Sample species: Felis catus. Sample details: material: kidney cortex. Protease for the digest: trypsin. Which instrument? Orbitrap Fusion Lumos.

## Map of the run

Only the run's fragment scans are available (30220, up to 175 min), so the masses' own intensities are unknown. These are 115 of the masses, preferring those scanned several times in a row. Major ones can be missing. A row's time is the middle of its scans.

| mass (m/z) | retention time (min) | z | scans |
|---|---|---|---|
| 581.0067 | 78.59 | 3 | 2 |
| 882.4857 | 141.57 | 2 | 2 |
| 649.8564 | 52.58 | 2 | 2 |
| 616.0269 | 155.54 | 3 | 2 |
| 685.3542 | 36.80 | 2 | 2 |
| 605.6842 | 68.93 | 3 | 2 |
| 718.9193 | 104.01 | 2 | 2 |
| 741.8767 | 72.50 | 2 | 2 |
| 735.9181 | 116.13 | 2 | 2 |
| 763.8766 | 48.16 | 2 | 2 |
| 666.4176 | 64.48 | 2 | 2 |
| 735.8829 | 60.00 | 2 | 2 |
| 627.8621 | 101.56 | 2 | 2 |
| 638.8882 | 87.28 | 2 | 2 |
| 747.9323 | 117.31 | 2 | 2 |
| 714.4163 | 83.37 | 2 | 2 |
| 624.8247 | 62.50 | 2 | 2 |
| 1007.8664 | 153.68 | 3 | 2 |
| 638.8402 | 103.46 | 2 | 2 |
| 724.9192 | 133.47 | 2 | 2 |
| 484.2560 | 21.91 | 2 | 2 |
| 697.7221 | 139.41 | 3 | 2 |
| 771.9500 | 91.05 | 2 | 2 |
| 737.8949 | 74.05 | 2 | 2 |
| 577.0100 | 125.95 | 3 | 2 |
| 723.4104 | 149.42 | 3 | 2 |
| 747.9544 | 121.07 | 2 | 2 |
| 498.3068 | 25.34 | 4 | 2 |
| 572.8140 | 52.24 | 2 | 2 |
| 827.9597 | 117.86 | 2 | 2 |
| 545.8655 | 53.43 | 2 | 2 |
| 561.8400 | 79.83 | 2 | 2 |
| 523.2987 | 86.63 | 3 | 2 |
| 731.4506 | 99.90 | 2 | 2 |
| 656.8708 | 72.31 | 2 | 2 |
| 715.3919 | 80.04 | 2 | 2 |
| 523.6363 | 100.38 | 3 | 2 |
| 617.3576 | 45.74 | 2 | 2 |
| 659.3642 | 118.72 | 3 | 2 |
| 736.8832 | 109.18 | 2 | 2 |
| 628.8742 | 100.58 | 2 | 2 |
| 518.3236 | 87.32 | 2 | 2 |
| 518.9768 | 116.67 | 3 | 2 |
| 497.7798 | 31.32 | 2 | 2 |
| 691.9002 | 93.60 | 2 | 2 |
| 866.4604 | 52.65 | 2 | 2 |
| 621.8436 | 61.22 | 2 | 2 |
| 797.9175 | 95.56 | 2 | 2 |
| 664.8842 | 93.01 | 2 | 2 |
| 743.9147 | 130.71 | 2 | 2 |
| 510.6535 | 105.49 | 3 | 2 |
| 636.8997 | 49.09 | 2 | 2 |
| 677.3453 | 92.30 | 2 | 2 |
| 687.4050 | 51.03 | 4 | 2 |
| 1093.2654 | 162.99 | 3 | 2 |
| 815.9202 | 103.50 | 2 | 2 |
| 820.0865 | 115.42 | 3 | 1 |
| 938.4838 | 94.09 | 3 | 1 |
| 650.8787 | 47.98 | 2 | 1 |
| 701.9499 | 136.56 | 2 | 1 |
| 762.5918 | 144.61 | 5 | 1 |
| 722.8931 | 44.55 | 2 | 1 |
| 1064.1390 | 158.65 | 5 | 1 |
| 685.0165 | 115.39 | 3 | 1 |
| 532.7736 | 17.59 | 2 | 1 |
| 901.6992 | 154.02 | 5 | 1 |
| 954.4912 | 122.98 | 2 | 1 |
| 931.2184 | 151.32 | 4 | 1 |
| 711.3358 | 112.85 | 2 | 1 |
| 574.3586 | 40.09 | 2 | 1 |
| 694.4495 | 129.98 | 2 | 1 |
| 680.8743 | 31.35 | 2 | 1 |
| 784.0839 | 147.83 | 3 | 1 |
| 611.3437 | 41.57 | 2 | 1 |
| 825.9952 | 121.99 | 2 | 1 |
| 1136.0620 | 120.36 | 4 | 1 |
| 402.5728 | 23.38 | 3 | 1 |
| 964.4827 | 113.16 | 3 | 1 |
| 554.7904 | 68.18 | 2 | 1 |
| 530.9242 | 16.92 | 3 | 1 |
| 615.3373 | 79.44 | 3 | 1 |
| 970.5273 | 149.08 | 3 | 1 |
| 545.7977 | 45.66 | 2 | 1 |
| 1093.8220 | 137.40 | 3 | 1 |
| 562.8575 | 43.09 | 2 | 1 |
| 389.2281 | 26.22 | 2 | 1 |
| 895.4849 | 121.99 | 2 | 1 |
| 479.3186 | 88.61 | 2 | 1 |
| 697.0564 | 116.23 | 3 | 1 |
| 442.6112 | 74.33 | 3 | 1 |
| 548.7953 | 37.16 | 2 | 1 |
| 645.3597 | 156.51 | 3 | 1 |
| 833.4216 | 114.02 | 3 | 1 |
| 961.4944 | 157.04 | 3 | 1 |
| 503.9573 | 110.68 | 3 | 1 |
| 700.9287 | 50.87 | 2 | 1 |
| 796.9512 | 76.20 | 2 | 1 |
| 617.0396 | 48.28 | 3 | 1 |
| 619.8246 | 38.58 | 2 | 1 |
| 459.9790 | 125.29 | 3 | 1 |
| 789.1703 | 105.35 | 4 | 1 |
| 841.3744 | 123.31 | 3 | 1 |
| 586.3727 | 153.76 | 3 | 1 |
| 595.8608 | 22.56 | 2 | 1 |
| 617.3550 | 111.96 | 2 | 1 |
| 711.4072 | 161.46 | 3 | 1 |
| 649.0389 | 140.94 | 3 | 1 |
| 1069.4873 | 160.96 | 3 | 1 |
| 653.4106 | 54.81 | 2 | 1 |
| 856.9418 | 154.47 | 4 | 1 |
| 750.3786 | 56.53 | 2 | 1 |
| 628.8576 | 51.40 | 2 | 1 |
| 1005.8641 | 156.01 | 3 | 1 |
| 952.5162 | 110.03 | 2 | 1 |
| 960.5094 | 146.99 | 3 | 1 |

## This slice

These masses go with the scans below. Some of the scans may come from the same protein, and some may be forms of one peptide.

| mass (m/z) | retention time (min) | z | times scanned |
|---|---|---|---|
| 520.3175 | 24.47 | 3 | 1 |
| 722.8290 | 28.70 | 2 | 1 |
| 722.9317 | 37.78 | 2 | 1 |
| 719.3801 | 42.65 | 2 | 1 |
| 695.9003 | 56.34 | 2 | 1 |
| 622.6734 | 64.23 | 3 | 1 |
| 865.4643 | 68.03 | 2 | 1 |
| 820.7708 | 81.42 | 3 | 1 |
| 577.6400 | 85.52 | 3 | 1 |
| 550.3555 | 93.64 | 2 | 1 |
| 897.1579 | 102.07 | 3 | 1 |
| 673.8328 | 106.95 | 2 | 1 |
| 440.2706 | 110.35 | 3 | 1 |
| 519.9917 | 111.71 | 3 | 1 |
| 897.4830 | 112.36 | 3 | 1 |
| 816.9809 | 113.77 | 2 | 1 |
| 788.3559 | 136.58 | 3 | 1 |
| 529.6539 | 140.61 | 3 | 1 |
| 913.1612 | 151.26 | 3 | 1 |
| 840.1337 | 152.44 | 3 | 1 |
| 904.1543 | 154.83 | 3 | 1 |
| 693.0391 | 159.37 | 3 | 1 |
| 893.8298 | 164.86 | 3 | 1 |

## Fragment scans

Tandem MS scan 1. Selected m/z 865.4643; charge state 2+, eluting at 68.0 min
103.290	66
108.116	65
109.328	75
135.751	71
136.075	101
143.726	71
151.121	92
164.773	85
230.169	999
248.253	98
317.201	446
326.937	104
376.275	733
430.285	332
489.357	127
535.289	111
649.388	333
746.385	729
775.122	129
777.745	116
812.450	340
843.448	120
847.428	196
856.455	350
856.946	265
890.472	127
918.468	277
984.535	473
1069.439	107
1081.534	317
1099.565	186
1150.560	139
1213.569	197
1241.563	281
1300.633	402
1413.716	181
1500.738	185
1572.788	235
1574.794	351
Candidate: (+229.16)-SISNDTAYC(+57.02)IK(+229.16) (99%)
Source protein: Endoribonuclease LACTB2 (LACTB2, A0ABI7W6Y1)
Fragment matches: Y immonium 136.08, intact tag 230.17, b1 317.20, y1 376.28, b2 430.29, y2 489.36, y3 649.39, b5 746.39, y4 812.45, b6 847.43, parent-H2O++ 856.46, parent-NH3++ 856.95, a7 890.47, b7 918.47, y6 984.54, b8 1081.53, y7 1099.57, a9 1213.57, b9 1241.56, y9 1300.63, y10 1413.72

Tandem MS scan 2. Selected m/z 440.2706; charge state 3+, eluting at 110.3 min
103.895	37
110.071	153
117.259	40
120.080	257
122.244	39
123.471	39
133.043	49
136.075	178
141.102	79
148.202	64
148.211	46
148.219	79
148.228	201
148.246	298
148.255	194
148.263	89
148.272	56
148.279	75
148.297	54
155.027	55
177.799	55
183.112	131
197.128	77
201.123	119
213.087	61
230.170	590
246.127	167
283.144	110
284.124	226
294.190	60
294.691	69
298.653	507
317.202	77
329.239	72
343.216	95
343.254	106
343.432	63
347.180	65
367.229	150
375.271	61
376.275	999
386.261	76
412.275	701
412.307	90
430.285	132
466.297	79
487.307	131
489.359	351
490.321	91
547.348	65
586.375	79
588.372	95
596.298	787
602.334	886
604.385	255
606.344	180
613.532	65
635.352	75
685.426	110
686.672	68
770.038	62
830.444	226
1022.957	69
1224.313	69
Candidate: (+229.16)-SLGDLDLK(+229.16) (99%)
Source protein: PPM-type phosphatase domain-containing protein (PPM1K, A0ABI7ZDR5)
Fragment matches: intact tag 230.17, b1 317.20, y1 376.28, b2-H2O 412.28, b2 430.29, b3 487.31, y2 489.36, y3-H2O 586.38, b4 602.33, y3 604.39, b6 830.44

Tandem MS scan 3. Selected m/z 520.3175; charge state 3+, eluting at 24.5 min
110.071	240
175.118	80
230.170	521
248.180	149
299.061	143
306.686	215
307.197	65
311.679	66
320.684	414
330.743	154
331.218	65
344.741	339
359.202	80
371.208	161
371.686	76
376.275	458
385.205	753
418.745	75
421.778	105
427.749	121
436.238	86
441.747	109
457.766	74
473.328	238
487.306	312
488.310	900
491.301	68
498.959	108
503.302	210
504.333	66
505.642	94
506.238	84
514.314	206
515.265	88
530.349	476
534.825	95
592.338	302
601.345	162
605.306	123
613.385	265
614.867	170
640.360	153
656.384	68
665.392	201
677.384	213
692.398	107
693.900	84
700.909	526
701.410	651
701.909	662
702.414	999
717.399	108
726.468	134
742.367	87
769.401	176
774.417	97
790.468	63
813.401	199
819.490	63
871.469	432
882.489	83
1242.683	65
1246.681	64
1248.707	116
Candidate: (+229.16)-TK(+229.16)PGPEDK(+229.16) (99%)
Source protein: Folate receptor-like domain-containing protein (FOLR1, A0ABI8A8H4)
Fragment matches: intact tag 230.17, b1 331.22, b2++ 344.74, y4++ 359.20, y1 376.28, b4++ 421.78, y6++ 436.24, y2 491.30, parent-H2O+++ 514.31, b6++ 534.83, b7++ 592.34, y7++ 614.87, y4 717.40, y5 774.42, y6 871.47

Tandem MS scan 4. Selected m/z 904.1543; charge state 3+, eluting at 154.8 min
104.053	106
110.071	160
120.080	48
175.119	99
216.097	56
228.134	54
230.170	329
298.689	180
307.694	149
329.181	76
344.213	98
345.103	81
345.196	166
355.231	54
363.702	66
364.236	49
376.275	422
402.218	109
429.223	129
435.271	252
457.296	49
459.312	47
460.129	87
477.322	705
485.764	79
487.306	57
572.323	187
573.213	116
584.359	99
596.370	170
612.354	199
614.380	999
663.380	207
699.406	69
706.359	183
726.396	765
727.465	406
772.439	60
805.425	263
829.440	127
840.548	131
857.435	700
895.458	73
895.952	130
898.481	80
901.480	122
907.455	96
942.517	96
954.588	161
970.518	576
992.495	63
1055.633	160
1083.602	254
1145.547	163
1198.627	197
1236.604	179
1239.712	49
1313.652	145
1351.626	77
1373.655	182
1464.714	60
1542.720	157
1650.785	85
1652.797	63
Candidate: (+229.16)-DGPLNMILDDGGDLTNLIHTK(+229.16) (99%)
Source protein: S-adenosyl-L-homocysteine hydrolase NAD binding domain-containing protein (AHCY, A0ABI7Z0G6)
Fragment matches: M immonium 104.05, H immonium 110.07, internal TN 216.10, internal LN 228.13, intact tag 230.17, y3-H2O++ 298.69, y3++ 307.69, internal LTN 329.18, internal DDGG 345.10, b1 345.20, y4-H2O++ 355.23, y4++ 364.24, y1 376.28, b2 402.22, y2-H2O 459.31, y2 477.32, a4 584.36, y3-H2O 596.37, b4 612.35, y3 614.38, y11++ 699.41, b5 726.40, y4 727.47, y13-H2O++ 805.43, a6 829.44, y5 840.55, b6 857.44, parent-NH3+++ 898.48, y6 954.59, b7 970.52, y7 1055.63, b8 1083.60, b9 1198.63, b10 1313.65, b13 1542.72

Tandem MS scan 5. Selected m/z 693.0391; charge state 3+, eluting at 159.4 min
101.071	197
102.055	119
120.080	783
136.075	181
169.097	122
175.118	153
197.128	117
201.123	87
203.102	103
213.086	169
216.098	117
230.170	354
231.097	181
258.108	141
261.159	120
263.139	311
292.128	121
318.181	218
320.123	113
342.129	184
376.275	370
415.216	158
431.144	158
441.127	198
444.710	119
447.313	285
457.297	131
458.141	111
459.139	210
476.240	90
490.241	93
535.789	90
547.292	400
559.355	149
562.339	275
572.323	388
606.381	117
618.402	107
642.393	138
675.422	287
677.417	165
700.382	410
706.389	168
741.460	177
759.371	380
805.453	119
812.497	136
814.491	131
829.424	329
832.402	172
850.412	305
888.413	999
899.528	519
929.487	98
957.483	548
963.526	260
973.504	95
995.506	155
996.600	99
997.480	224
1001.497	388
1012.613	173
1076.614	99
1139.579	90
Candidate: (+229.16)-DTTPDELLSAVM(+15.99)TAVLR (99%)
Source protein: Acetyl-CoA acyltransferase 1 (ACAA1, A0ABI7WP67)
Fragment matches: E immonium 102.06, y1 175.12, intact tag 230.17, internal PDE 342.13, b3 547.29, y5 559.36, y6-CH4SO 642.39, y6 706.39, y7-CH4SO 741.46, b5 759.37, y7 805.45, y8-CH4SO 812.50, b6 888.41, y9-CH4SO 899.53, y9 963.53, a7 973.50, b7 1001.50, y10-CH4SO 1012.61, y10 1076.61

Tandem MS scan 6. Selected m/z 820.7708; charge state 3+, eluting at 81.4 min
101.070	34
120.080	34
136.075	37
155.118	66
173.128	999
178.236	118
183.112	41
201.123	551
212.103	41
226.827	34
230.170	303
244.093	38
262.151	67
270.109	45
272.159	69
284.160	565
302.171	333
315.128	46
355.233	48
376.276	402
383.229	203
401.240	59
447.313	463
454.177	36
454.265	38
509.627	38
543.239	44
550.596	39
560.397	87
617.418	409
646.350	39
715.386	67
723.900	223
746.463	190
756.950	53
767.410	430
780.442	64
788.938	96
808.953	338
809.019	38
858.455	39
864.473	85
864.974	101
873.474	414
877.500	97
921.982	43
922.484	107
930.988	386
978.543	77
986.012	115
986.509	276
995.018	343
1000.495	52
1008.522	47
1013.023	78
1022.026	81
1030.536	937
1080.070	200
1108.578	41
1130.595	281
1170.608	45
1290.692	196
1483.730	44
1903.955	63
Candidate: SITVAQDEGIRPNTTMEGLAK(+229.16) (99%)
Source protein: Acetyl-CoA acyltransferase 1 (ACAA1, A0ABI7WP67)
Fragment matches: Q immonium 101.07, a2 173.13, b2-H2O 183.11, b2 201.12, internal PN 212.10, intact tag 230.17, internal QD 244.09, internal TVA 272.16, b3-H2O 284.16, b3 302.17, internal AQD 315.13, y1 376.28, b4-H2O 383.23, b4 401.24, y2 447.31, b5-H2O 454.27, y3 560.40, y4 617.42, y11-NH3++ 715.39, y11++ 723.90, y5 746.46, y12++ 780.44, y13++ 808.95, y14-H2O++ 864.47, y14-H2O++ iso1 864.97, y14++ 873.47, y6 877.50, y15-H2O++ 921.98, y15++ 930.99, y7 978.54, y16-H2O++ 986.01, y16-NH3++ 986.51, y16++ 995.02, y17-NH3++ 1022.03, y17++ 1030.54, y18++ 1080.07, y19++ 1130.60, b11 1170.61, y10 1290.69

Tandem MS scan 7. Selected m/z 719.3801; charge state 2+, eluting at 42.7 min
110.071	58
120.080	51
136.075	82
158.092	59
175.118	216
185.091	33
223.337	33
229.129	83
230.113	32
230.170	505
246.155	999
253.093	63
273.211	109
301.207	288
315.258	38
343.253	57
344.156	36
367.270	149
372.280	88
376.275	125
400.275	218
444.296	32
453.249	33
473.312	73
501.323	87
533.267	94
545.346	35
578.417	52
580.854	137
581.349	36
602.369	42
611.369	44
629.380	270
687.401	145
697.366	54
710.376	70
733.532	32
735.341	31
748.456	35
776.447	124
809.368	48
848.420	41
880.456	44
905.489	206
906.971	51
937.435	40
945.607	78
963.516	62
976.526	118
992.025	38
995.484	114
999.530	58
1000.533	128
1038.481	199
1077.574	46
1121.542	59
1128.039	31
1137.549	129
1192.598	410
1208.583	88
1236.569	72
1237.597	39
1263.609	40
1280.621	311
Candidate: (+229.16)-AVTQFEATDAR (99%)
Source protein: Aminopeptidase (NPEPPS, A0ABI7XWW4)
Fragment matches: F immonium 120.08, y1-NH3 158.09, y1 175.12, y2-NH3 229.13, internal TQ 230.11, intact tag 230.17, y2 246.16, a1 273.21, b1 301.21, y3-NH3 344.16, a2 372.28, b2 400.28, b3 501.32, y5 533.27, b4-H2O 611.37, b4 629.38, parent-H2O++ 710.38, a5 748.46, b5 776.45, b6 905.49, y8 937.44, b7 976.53, y9 1038.48, b8 1077.57, y10 1137.55, b9 1192.60

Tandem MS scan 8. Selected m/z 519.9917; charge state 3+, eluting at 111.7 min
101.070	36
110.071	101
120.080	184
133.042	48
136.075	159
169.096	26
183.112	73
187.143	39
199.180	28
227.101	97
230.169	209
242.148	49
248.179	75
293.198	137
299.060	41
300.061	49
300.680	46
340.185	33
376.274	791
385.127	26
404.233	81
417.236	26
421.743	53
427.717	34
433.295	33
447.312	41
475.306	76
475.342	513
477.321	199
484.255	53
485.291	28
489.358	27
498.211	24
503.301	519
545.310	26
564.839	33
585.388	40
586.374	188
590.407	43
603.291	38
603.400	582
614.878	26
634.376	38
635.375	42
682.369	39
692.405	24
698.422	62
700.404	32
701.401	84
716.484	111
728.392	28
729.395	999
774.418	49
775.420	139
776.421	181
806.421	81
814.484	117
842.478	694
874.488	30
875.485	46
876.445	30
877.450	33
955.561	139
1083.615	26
Candidate: (+229.16)-SSVPELIQVK(+229.16) (99%)
Source protein: Amino acid transporter (SLC1A5, M3W4L0)
Fragment matches: Q immonium 101.07, internal PE 227.10, intact tag 230.17, internal IQ 242.15, internal PEL 340.19, y1 376.27, b2 404.23, a3 475.31, y2 475.34, b3-H2O 485.29, b3 503.30, y3-H2O 585.39, y3-NH3 586.37, y3 603.40, a5 701.40, y4 716.48, b5 729.40, a6 814.48, b6 842.48, b7 955.56, b8 1083.62

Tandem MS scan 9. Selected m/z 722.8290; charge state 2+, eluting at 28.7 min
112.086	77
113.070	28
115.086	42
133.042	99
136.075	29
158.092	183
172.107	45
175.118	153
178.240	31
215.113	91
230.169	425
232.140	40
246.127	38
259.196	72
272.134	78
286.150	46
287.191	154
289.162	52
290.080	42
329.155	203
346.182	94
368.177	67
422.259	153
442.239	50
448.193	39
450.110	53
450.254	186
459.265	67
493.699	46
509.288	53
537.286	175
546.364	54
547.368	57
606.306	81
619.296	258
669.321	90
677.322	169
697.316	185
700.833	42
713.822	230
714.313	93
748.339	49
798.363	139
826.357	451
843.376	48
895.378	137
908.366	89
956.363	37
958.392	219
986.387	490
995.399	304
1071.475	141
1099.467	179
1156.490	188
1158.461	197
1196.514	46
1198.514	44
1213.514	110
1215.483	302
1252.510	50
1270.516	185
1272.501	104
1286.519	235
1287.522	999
Candidate: (+229.16)-GYSC(+57.02)EC(+57.02)LGGGR (99%)
Source protein: 14 kDa phosphohistidine phosphatase (PHPT1, A0ABI8AJE9)
Fragment matches: R-NH3 immonium 112.09, C(cam) immonium 133.04, Y immonium 136.08, y1-NH3 158.09, y1 175.12, y2-NH3 215.11, intact tag 230.17, y2 232.14, a1 259.20, y3-NH3 272.13, b1 287.19, y3 289.16, internal C(+57.02)E 290.08, y4-NH3 329.16, y4 346.18, a2 422.26, y5-NH3 442.24, internal C(+57.02)EC(+57.02) 450.11, b2 450.25, y5 459.27, a3 509.29, b3 537.29, y6 619.30, a4 669.32, b4 697.32, parent-H2O++ 713.82, parent-NH3++ 714.31, y7 748.34, a5 798.36, b5 826.36, y8 908.37, a6 958.39, b6 986.39, y9 995.40, a7 1071.48, b7 1099.47, b8 1156.49, y10 1158.46, b9 1213.51

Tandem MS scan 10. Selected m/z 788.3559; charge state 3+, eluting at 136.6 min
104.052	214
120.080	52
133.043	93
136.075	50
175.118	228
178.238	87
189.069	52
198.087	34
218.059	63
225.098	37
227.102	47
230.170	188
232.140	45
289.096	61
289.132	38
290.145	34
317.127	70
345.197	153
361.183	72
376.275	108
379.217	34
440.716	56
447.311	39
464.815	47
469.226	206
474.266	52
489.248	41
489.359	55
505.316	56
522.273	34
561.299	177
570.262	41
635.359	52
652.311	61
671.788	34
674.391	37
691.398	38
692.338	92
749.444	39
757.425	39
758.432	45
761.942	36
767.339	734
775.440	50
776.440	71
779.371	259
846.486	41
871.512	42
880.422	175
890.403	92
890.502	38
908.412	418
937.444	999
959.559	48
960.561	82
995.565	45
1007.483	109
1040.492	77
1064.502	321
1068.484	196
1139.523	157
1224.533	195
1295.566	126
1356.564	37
Candidate: (+229.16)-N(+0.98)GSYDIGMAC(+57.02)GVESMSLADR (99%)
Source protein: Acetyl-CoA acyltransferase 1 (ACAA1, A0ABI7WP67)
Fragment matches: M immonium 104.05, C(cam) immonium 133.04, Y immonium 136.08, y1 175.12, internal GM 189.07, internal C(+57.02)G 218.06, intact tag 230.17, internal AC(+57.02)G 289.10, y2 290.15, internal C(+57.02)GV 317.13, b1 345.20, y3 361.18, y4 474.27, b3 489.25, y5 561.30, b4 652.31, y6 692.34, b5 767.34, y7 779.37, b6 880.42, y8-H2O 890.40, y8 908.41, b7 937.44, y9 1007.48, a8 1040.49, y10 1064.50, b8 1068.48, b9 1139.52, y11 1224.53, y12 1295.57, b11 1356.56

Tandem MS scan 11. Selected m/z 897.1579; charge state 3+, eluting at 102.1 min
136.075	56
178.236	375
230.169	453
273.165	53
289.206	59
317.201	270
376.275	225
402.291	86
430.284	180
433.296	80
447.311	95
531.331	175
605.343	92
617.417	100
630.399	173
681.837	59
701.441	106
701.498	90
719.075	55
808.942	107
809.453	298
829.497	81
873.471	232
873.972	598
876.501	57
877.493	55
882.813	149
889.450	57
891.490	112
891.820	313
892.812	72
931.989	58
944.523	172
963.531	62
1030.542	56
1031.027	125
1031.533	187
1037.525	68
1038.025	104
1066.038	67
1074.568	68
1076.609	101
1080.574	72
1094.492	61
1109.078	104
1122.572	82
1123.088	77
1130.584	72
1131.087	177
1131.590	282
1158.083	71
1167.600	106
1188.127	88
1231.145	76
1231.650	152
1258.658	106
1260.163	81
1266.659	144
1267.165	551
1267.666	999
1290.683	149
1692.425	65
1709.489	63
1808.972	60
Relative to scan 6, the neutral mass is about 229.16 Da heavier. The peaks in common include scan 6's y1, y2, y4, y6, y10, y13++, y14++ and y17++. Moved by the same mass: scan 6's b2 to 430.28, b3 to 531.33, b4 to 630.40.
Candidate: (+229.16)-SITVAQDEGIRPNTTMEGLAK(+229.16) (99%)
Source protein: Acetyl-CoA acyltransferase 1 (ACAA1, A0ABI7WP67)
Fragment matches: intact tag 230.17, a1 289.21, b1 317.20, y1 376.28, a2 402.29, b2 430.28, y2 447.31, b3 531.33, y4 617.42, b4 630.40, b5 701.44, y13++ 808.94, b6 829.50, y14++ 873.47, y6 877.49, parent-NH3+++ 891.49, parent-NH3+++ iso1 891.82, b7 944.52, y17++ 1030.54, b9 1130.58, y10 1290.68

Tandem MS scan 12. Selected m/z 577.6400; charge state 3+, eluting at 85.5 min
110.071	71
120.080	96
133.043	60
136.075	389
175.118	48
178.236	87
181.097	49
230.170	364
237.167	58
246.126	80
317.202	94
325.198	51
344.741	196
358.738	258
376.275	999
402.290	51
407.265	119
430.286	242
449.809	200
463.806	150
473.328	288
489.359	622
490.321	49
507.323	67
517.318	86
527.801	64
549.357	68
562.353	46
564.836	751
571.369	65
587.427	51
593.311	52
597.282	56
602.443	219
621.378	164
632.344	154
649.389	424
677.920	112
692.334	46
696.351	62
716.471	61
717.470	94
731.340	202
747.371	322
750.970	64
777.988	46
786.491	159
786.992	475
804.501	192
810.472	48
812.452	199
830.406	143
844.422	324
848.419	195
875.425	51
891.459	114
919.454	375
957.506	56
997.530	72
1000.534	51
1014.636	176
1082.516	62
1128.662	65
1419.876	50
Compared with scan 1, this peptide measures about 0.98 Da heavier. The peaks in common include scan 1's b1, b2, y1, y2, y3 and y4. Moved by the same mass: that scan's b5 to 747.37, b6 to 848.42, b7 to 919.45, b8 to 1082.52.
Candidate: (+229.16)-SISN(+0.98)DTAYC(+57.02)IK(+229.16) (99%)
Source protein: Endoribonuclease LACTB2 (LACTB2, A0ABI7W6Y1)
Fragment matches: C(cam) immonium 133.04, Y immonium 136.08, intact tag 230.17, b1 317.20, y3++ 325.20, y1 376.28, a2 402.29, b2 430.29, y2 489.36, b3 517.32, b4 632.34, y3 649.39, b5 747.37, y4 812.45, b6-H2O 830.41, b6 848.42, a7 891.46, b7 919.45, b8 1082.52

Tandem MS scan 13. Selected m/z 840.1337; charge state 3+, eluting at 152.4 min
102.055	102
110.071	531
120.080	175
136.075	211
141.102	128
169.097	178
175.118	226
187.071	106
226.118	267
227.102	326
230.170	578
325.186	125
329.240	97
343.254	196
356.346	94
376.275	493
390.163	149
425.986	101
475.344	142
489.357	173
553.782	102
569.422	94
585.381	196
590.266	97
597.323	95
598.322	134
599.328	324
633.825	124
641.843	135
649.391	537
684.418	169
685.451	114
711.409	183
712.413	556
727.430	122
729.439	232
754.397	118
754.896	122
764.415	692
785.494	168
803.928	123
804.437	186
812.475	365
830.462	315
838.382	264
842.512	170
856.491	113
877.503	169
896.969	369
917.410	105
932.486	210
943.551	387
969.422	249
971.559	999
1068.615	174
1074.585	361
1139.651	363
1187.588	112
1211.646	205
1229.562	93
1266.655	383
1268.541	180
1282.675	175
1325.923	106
Candidate: (+229.16)-ILIDTGEPAIPEYIN(+0.98)C(+57.02)LK(+229.16) (99%)
Source protein: Endoribonuclease LACTB2 (LACTB2, A0ABI7W6Y1)
Fragment matches: E immonium 102.06, Y immonium 136.08, intact tag 230.17, b1 343.25, y1 376.28, internal PEY 390.16, y2 489.36, b3 569.42, y8++ 633.83, y3 649.39, y4 764.42, b5 785.49, b6 842.51, y5 877.50, b7 971.56, b8 1068.62, b9 1139.65, y8 1266.66

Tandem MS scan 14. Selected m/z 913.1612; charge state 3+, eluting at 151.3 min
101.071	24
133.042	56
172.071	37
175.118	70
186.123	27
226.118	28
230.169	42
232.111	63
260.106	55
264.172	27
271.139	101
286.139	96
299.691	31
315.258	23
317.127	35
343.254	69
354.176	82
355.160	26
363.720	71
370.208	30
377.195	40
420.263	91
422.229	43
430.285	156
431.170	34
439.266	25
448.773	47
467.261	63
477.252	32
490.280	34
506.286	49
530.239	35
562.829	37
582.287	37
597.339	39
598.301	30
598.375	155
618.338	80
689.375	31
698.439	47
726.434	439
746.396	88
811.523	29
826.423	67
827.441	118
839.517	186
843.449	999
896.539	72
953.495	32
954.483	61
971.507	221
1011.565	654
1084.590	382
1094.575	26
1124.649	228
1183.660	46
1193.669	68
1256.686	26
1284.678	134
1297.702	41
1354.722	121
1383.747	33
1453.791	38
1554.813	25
Candidate: (+229.16)-LSPAQLGDIC(+57.02)VGNVLQPGAGAIMAR (99%)
Source protein: Acetyl-CoA acyltransferase 1 (ACAA1, A0ABI7WP67)
Fragment matches: Q immonium 101.07, C(cam) immonium 133.04, internal GN 172.07, y1 175.12, internal QP 226.12, intact tag 230.17, internal C(+57.02)V-CO 232.11, internal C(+57.02)V 260.11, internal VGN 271.14, internal LGD 286.14, a1 315.26, internal C(+57.02)VG 317.13, b1 343.25, internal QPGA 354.18, internal AQLG 370.21, y3 377.20, y9++ 422.23, b2 430.29, internal C(+57.02)VGN 431.17, internal PAQLG 467.26, y4 490.28, internal PAQLGD 582.29, b4 598.38, y6 618.34, y7 689.38, a5 698.44, b5 726.43, y8 746.40, a6 811.52, y9-NH3 826.42, b6 839.52, y9 843.45, b7 896.54, y10-NH3 954.48, y10 971.51, b8 1011.57, y11 1084.59, b9 1124.65, y12 1183.66, a10 1256.69, b10 1284.68, y13 1297.70, y14 1354.72, b11 1383.75, y15 1453.79, b13 1554.81

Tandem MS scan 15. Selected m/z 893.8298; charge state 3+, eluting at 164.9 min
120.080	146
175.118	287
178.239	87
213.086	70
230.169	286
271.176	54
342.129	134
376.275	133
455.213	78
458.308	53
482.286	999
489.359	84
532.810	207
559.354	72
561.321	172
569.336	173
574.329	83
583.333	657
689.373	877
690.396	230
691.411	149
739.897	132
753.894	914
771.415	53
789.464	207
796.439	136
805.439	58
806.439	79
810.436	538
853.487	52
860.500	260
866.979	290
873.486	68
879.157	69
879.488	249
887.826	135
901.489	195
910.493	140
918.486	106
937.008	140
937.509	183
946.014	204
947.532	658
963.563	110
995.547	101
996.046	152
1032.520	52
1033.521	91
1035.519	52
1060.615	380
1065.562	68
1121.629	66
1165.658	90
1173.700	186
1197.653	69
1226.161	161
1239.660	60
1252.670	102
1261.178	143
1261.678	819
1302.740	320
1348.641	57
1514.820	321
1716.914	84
Candidate: (+229.16)-GGFK(+229.16)DTTPDELLSAVMTAVLR (99%)
Source protein: Acetyl-CoA acyltransferase 1 (ACAA1, A0ABI7WP67)
Fragment matches: F immonium 120.08, y1 175.12, internal PD 213.09, intact tag 230.17, y2-NH3 271.18, internal PDE 342.13, internal PDEL 455.21, y4 458.31, b5++ 482.29, b6++ 532.81, y5 559.35, b7-H2O++ 574.33, b7++ 583.33, b9++ 689.37, y6 690.40, b10++ 753.89, y7 789.46, b11++ 810.44, y8 860.50, b12++ 866.98, parent-H2O+++ 887.83, b13-H2O++ 901.49, b13++ 910.49, b14-H2O++ 937.01, b14-H2O++ iso1 937.51, b14++ 946.01, y9 947.53, b5 963.56, b15++ 995.55, b15++ iso1 996.05, y10 1060.62, b7 1165.66, y11 1173.70, y12 1302.74, y14 1514.82, y16 1716.91

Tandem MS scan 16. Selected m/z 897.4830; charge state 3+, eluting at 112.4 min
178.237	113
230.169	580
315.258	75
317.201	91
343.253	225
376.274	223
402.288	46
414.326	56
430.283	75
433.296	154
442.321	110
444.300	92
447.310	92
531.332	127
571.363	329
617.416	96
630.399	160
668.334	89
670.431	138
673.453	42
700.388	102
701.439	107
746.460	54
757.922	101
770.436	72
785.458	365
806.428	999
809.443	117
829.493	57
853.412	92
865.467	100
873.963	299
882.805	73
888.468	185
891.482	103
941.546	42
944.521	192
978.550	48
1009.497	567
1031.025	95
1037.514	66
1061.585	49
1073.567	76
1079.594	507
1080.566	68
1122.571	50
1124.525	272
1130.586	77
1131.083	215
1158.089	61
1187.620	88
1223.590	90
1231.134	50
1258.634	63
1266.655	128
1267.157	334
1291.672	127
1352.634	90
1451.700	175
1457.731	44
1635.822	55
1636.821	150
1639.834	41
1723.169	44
Against scan 11, this peptide measures about 0.98 Da heavier. The peaks in common include scan 11's b4, b5, b6, b7, b9, y1, y2 and y4. Shifted by that mass, divided by the ion's charge: scan 11's y10 to 1291.67, y13++ to 809.44, y14++ to 873.96, y17++ to 1031.03.
Candidate: (+229.16)-SITVAQDEGIRPN(+0.98)TTMEGLAK(+229.16) (99%)
Source protein: Acetyl-CoA acyltransferase 1 (ACAA1, A0ABI7WP67)
Fragment matches: intact tag 230.17, b1 317.20, y1 376.27, a2 402.29, b2 430.28, y2 447.31, b3 531.33, y4 617.42, b4 630.40, b11++ 700.39, b5 701.44, y5 746.46, b13++ 806.43, y13++ 809.44, b6 829.49, y14++ 873.96, parent-H2O+++ 891.48, b7 944.52, y7 978.55, y17++ 1031.03, b17++ 1037.51, y8-H2O 1061.59, b8 1073.57, y8 1079.59, y18++ 1080.57, b19++ 1122.57, b9 1130.59, y19++ 1131.08, b20++ 1158.09, y20++ 1187.62, y10 1291.67

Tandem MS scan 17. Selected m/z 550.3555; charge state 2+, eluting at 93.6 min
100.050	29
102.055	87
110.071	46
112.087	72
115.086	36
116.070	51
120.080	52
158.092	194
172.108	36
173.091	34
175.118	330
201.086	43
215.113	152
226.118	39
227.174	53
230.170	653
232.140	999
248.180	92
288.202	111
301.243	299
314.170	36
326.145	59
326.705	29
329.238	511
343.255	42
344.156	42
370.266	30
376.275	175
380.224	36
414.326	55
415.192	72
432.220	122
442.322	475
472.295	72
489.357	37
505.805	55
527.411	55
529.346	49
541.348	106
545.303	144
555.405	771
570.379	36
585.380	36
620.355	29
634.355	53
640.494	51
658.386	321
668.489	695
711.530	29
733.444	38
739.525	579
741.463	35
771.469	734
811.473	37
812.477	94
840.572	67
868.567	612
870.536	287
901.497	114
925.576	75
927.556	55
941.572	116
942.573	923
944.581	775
Candidate: (+229.16)-VILLAEGR (99%)
Source protein: S-adenosyl-L-homocysteine hydrolase NAD binding domain-containing protein (AHCY, A0ABI7Z0G6)
Fragment matches: E immonium 102.06, R-NH3 immonium 112.09, y1-NH3 158.09, internal AE-CO 173.09, y1 175.12, internal AE 201.09, y2-NH3 215.11, internal IL 227.17, intact tag 230.17, y2 232.14, a1 301.24, internal LAE 314.17, b1 329.24, y3-NH3 344.16, a2 414.33, y4-NH3 415.19, y4 432.22, b2 442.32, a3 527.41, parent-H2O++ 541.35, y5 545.30, b3 555.41, a4 640.49, y6 658.39, b4 668.49, a5 711.53, b5 739.53, y7 771.47, a6 840.57, b6 868.57

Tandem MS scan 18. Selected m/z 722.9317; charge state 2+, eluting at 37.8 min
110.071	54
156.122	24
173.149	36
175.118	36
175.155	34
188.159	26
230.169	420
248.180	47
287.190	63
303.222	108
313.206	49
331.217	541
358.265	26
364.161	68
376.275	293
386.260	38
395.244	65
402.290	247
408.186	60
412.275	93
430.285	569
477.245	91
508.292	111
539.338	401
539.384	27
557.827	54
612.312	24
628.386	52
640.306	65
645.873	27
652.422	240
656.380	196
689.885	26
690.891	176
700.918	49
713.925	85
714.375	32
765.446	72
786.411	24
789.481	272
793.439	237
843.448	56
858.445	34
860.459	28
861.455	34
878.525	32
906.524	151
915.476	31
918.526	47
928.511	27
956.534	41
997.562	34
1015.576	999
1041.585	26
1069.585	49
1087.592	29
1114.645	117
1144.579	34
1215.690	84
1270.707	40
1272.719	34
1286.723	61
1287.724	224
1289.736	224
Candidate: (+229.16)-TVPEHLYK(+229.16) (99%)
Source protein: Endoribonuclease LACTB2 (LACTB2, A0ABI7W6Y1)
Fragment matches: H immonium 110.07, intact tag 230.17, a1 303.22, b1 331.22, y1-H2O 358.27, internal PEH 364.16, y1 376.28, y4++ 395.24, a2 402.29, b2-H2O 412.28, b2 430.29, internal PEHL 477.25, y6++ 508.29, y2 539.34, y7++ 557.83, a4 628.39, internal PEHLY 640.31, y3 652.42, b4 656.38, parent-H2O++ 713.93, a5 765.45, y4 789.48, b5 793.44, a6 878.53, b6 906.52, y5 918.53, y6-H2O 997.56, y6 1015.58, a7 1041.59, b7 1069.59, y7 1114.65

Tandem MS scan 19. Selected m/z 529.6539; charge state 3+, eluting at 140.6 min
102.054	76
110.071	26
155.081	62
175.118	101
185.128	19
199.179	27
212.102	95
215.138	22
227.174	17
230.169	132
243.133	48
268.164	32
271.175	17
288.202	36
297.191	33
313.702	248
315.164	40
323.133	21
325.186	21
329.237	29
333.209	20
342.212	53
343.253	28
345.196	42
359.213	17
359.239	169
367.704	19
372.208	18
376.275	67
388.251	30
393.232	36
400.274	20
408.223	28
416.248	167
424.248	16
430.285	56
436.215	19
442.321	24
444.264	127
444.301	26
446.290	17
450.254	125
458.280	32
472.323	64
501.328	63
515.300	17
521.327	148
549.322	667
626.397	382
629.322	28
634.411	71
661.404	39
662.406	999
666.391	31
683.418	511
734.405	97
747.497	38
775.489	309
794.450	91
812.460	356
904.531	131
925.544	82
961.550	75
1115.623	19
Candidate: (+229.16)-YGVLLEGPGIALR (99%)
Source protein: Thioredoxin-dependent peroxide reductase, mitochondrial (PRDX3, A0ABI7WRS3)
Fragment matches: E immonium 102.05, internal GP 155.08, y1 175.12, internal IA 185.13, internal LL-CO 199.18, internal GPG 212.10, internal LE-CO 215.14, internal LL 227.17, intact tag 230.17, internal LE 243.13, internal PGI 268.16, y2-NH3 271.18, y2 288.20, y6++ 313.70, internal GPGI 325.19, y7++ 342.21, y3 359.24, b1 393.23, b2 450.25, y4 472.32, a3 521.33, b3 549.32, y6 626.40, a4 634.41, b4 662.41, y7-NH3 666.39, y7 683.42, a5 747.50, b5 775.49, y8-H2O 794.45, y8 812.46, b6 904.53, y9 925.54, b7 961.55, b9 1115.62

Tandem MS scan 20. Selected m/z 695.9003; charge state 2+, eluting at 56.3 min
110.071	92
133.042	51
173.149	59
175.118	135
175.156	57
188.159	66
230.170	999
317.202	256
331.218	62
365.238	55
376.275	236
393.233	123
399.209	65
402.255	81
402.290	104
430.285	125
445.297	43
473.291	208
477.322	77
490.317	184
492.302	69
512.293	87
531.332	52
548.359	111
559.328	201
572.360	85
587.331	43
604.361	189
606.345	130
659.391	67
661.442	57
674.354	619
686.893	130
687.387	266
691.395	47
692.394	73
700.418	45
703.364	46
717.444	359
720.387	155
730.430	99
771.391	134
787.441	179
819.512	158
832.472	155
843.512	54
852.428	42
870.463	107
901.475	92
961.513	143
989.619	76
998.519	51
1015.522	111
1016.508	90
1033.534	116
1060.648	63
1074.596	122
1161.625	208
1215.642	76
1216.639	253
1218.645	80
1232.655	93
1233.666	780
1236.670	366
Candidate: (+229.16)-SQ(+0.98)LDINNK(+229.16) (80%); or (+229.16)-SLQ(+0.98)DINNK(+229.16) (15%)
These differ by one swap of neighbours.
Source protein: Dynamin-1-like protein (A0ABI7Y544), if the peptide is right
Fragment matches, assuming the first: intact tag 230.17, b1 317.20, y1 376.28, y2 490.32, a3 531.33, b3 559.33, y3-NH3 587.33, y3 604.36, b4 674.35, parent-H2O++ 686.89, parent-NH3++ 687.39, y4-NH3 700.42, y4 717.44, b5 787.44, y5 832.47, b6 901.48, b7 1015.52, y7 1074.60

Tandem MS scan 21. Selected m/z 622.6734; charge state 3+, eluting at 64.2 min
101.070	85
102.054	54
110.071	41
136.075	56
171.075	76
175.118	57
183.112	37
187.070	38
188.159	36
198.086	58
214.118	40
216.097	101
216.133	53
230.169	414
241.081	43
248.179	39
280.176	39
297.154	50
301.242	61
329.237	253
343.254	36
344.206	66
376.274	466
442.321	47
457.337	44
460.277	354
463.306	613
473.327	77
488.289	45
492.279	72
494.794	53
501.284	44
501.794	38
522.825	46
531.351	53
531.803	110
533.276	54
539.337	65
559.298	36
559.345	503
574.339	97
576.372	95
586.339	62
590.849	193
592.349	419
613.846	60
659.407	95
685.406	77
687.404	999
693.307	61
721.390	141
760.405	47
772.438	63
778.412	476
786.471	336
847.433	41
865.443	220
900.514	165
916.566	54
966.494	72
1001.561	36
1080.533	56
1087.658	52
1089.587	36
Candidate: (+229.16)-VMVQVNTSGEESK(+229.16) (99%)
Source protein: Pyridoxal phosphate homeostasis protein (PLPBP, A0ABI7ZY91)
Fragment matches: Q immonium 101.07, E immonium 102.05, internal GE 187.07, internal NT-H2O 198.09, internal VN 214.12, internal NT 216.10, intact tag 230.17, a1 301.24, b1 329.24, y1 376.27, b2 460.28, y2 463.31, a3 531.35, b3 559.35, y3-H2O 574.34, y3 592.35, a4 659.41, b4 687.40, y4 721.39, y5-H2O 760.41, y5 778.41, b5 786.47, y6-H2O 847.43, y6 865.44, b6 900.51, y7 966.49, b7 1001.56, y8 1080.53

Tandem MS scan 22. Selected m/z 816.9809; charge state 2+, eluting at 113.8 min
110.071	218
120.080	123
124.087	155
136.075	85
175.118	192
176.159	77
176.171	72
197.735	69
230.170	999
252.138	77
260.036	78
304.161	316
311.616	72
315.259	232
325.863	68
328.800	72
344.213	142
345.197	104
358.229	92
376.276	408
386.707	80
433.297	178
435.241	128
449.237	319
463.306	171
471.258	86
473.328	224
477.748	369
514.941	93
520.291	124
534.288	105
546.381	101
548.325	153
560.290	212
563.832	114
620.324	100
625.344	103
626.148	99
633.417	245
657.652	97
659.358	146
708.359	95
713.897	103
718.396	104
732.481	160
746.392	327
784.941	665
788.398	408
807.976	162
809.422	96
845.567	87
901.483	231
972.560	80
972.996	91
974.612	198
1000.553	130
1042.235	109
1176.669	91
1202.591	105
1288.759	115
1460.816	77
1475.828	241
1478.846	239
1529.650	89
Candidate: (+229.16)-DGSAVEIVGLSK(+229.16) (99%)
Source protein: Glycogen debranching enzyme (AGL, A0ABI7YP35)
Fragment matches: intact tag 230.17, b1 345.20, y1 376.28, y2 463.31, b4 560.29, y4 633.42, b5 659.36, y5 732.48, b6 788.40, parent-H2O++ 807.98, y6 845.57, b7 901.48, a8 972.56, y7 974.61, b8 1000.55, y11 1288.76

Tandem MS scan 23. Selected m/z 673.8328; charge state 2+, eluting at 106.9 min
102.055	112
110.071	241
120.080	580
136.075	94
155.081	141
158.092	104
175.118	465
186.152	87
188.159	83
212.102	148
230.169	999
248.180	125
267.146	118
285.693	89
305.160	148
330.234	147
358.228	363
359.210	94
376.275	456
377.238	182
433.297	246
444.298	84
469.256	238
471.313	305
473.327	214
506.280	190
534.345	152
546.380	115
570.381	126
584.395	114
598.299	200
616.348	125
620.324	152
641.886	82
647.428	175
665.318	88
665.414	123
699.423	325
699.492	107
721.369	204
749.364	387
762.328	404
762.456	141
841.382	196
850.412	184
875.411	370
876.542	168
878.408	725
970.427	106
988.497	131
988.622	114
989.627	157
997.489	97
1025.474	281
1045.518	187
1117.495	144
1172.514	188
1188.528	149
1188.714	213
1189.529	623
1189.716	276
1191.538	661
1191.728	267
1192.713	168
Candidate: (+229.16)-FENEEFFR (99%)
Source protein: Core-binding factor subunit beta (CBFB, A0ABI7W7R0)
Fragment matches: E immonium 102.06, F immonium 120.08, y1-NH3 158.09, y1 175.12, intact tag 230.17, y2-NH3 305.16, b1 377.24, y3 469.26, b2 506.28, y4 598.30, b3 620.32, parent-NH3++ 665.32, a4 721.37, b4 749.36, y6 841.38, a5 850.41, b5 878.41, y7 970.43, b6 1025.47
Likely co-fragmented peptide: (+229.16)-QLIDITGK(+229.16)/2 at m/z 673.43, with y1 376.28, y2 433.30, b2 471.31, y3 534.35, b3 584.40, y4 647.43, b4 699.42, y5 762.46, y7 988.62

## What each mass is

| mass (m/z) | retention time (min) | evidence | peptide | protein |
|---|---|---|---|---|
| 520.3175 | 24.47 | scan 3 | (+229.16)-TK(+229.16)PGPEDK(+229.16) | FOLR1 |
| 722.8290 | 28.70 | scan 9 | (+229.16)-GYSC(+57.02)EC(+57.02)LGGGR | PHPT1 |
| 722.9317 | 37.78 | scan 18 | (+229.16)-TVPEHLYK(+229.16) | LACTB2 |
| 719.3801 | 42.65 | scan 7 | (+229.16)-AVTQFEATDAR | NPEPPS |
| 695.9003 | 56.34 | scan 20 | (+229.16)-SQ(+0.98)LDINNK(+229.16) (uncertain) | Dynamin-1-like protein (A0ABI7Y544), if the peptide is right |
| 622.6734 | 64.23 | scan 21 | (+229.16)-VMVQVNTSGEESK(+229.16) | PLPBP |
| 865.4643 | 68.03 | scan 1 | (+229.16)-SISNDTAYC(+57.02)IK(+229.16) | LACTB2 |
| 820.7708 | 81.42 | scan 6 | SITVAQDEGIRPNTTMEGLAK(+229.16) | ACAA1 |
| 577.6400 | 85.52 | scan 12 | (+229.16)-SISN(+0.98)DTAYC(+57.02)IK(+229.16) | LACTB2 |
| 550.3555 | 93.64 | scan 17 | (+229.16)-VILLAEGR | AHCY |
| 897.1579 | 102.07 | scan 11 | (+229.16)-SITVAQDEGIRPNTTMEGLAK(+229.16) | ACAA1 |
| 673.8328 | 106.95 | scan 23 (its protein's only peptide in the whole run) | (+229.16)-FENEEFFR | CBFB (rests on one peptide) |
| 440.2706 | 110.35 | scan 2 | (+229.16)-SLGDLDLK(+229.16) | PPM1K |
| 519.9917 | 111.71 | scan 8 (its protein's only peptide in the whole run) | (+229.16)-SSVPELIQVK(+229.16) | SLC1A5 (rests on one peptide) |
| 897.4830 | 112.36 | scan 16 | (+229.16)-SITVAQDEGIRPN(+0.98)TTMEGLAK(+229.16) | ACAA1 |
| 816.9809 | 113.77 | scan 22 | (+229.16)-DGSAVEIVGLSK(+229.16) | AGL |
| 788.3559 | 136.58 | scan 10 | (+229.16)-N(+0.98)GSYDIGMAC(+57.02)GVESMSLADR | ACAA1 |
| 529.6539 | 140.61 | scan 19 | (+229.16)-YGVLLEGPGIALR | PRDX3 |
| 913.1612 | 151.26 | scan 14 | (+229.16)-LSPAQLGDIC(+57.02)VGNVLQPGAGAIMAR | ACAA1 |
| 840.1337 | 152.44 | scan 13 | (+229.16)-ILIDTGEPAIPEYIN(+0.98)C(+57.02)LK(+229.16) | LACTB2 |
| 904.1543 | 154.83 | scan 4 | (+229.16)-DGPLNMILDDGGDLTNLIHTK(+229.16) | AHCY |
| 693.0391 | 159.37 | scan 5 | (+229.16)-DTTPDELLSAVM(+15.99)TAVLR | ACAA1 |
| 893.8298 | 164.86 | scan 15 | (+229.16)-GGFK(+229.16)DTTPDELLSAVMTAVLR | ACAA1 |

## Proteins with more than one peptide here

- Scans 1, 12, 13 and 18: 3 peptides of Endoribonuclease LACTB2 (LACTB2, A0ABI7W6Y1). These scans cover residues 43-60, 92-102 and 248-255 of its 288 residues.
- Scans 4 and 17: 2 peptides of S-adenosyl-L-homocysteine hydrolase NAD binding domain-containing protein (AHCY, A0ABI7Z0G6). These scans cover residues 130-150 and 344-351 of its 440 residues.
- Scans 5, 6, 10, 11, 14, 15 and 16: 5 peptides of Acetyl-CoA acyltransferase 1 (ACAA1, A0ABI7WP67). These scans cover residues 56-76, 80-104, 141-160 and 241-261 of its 426 residues.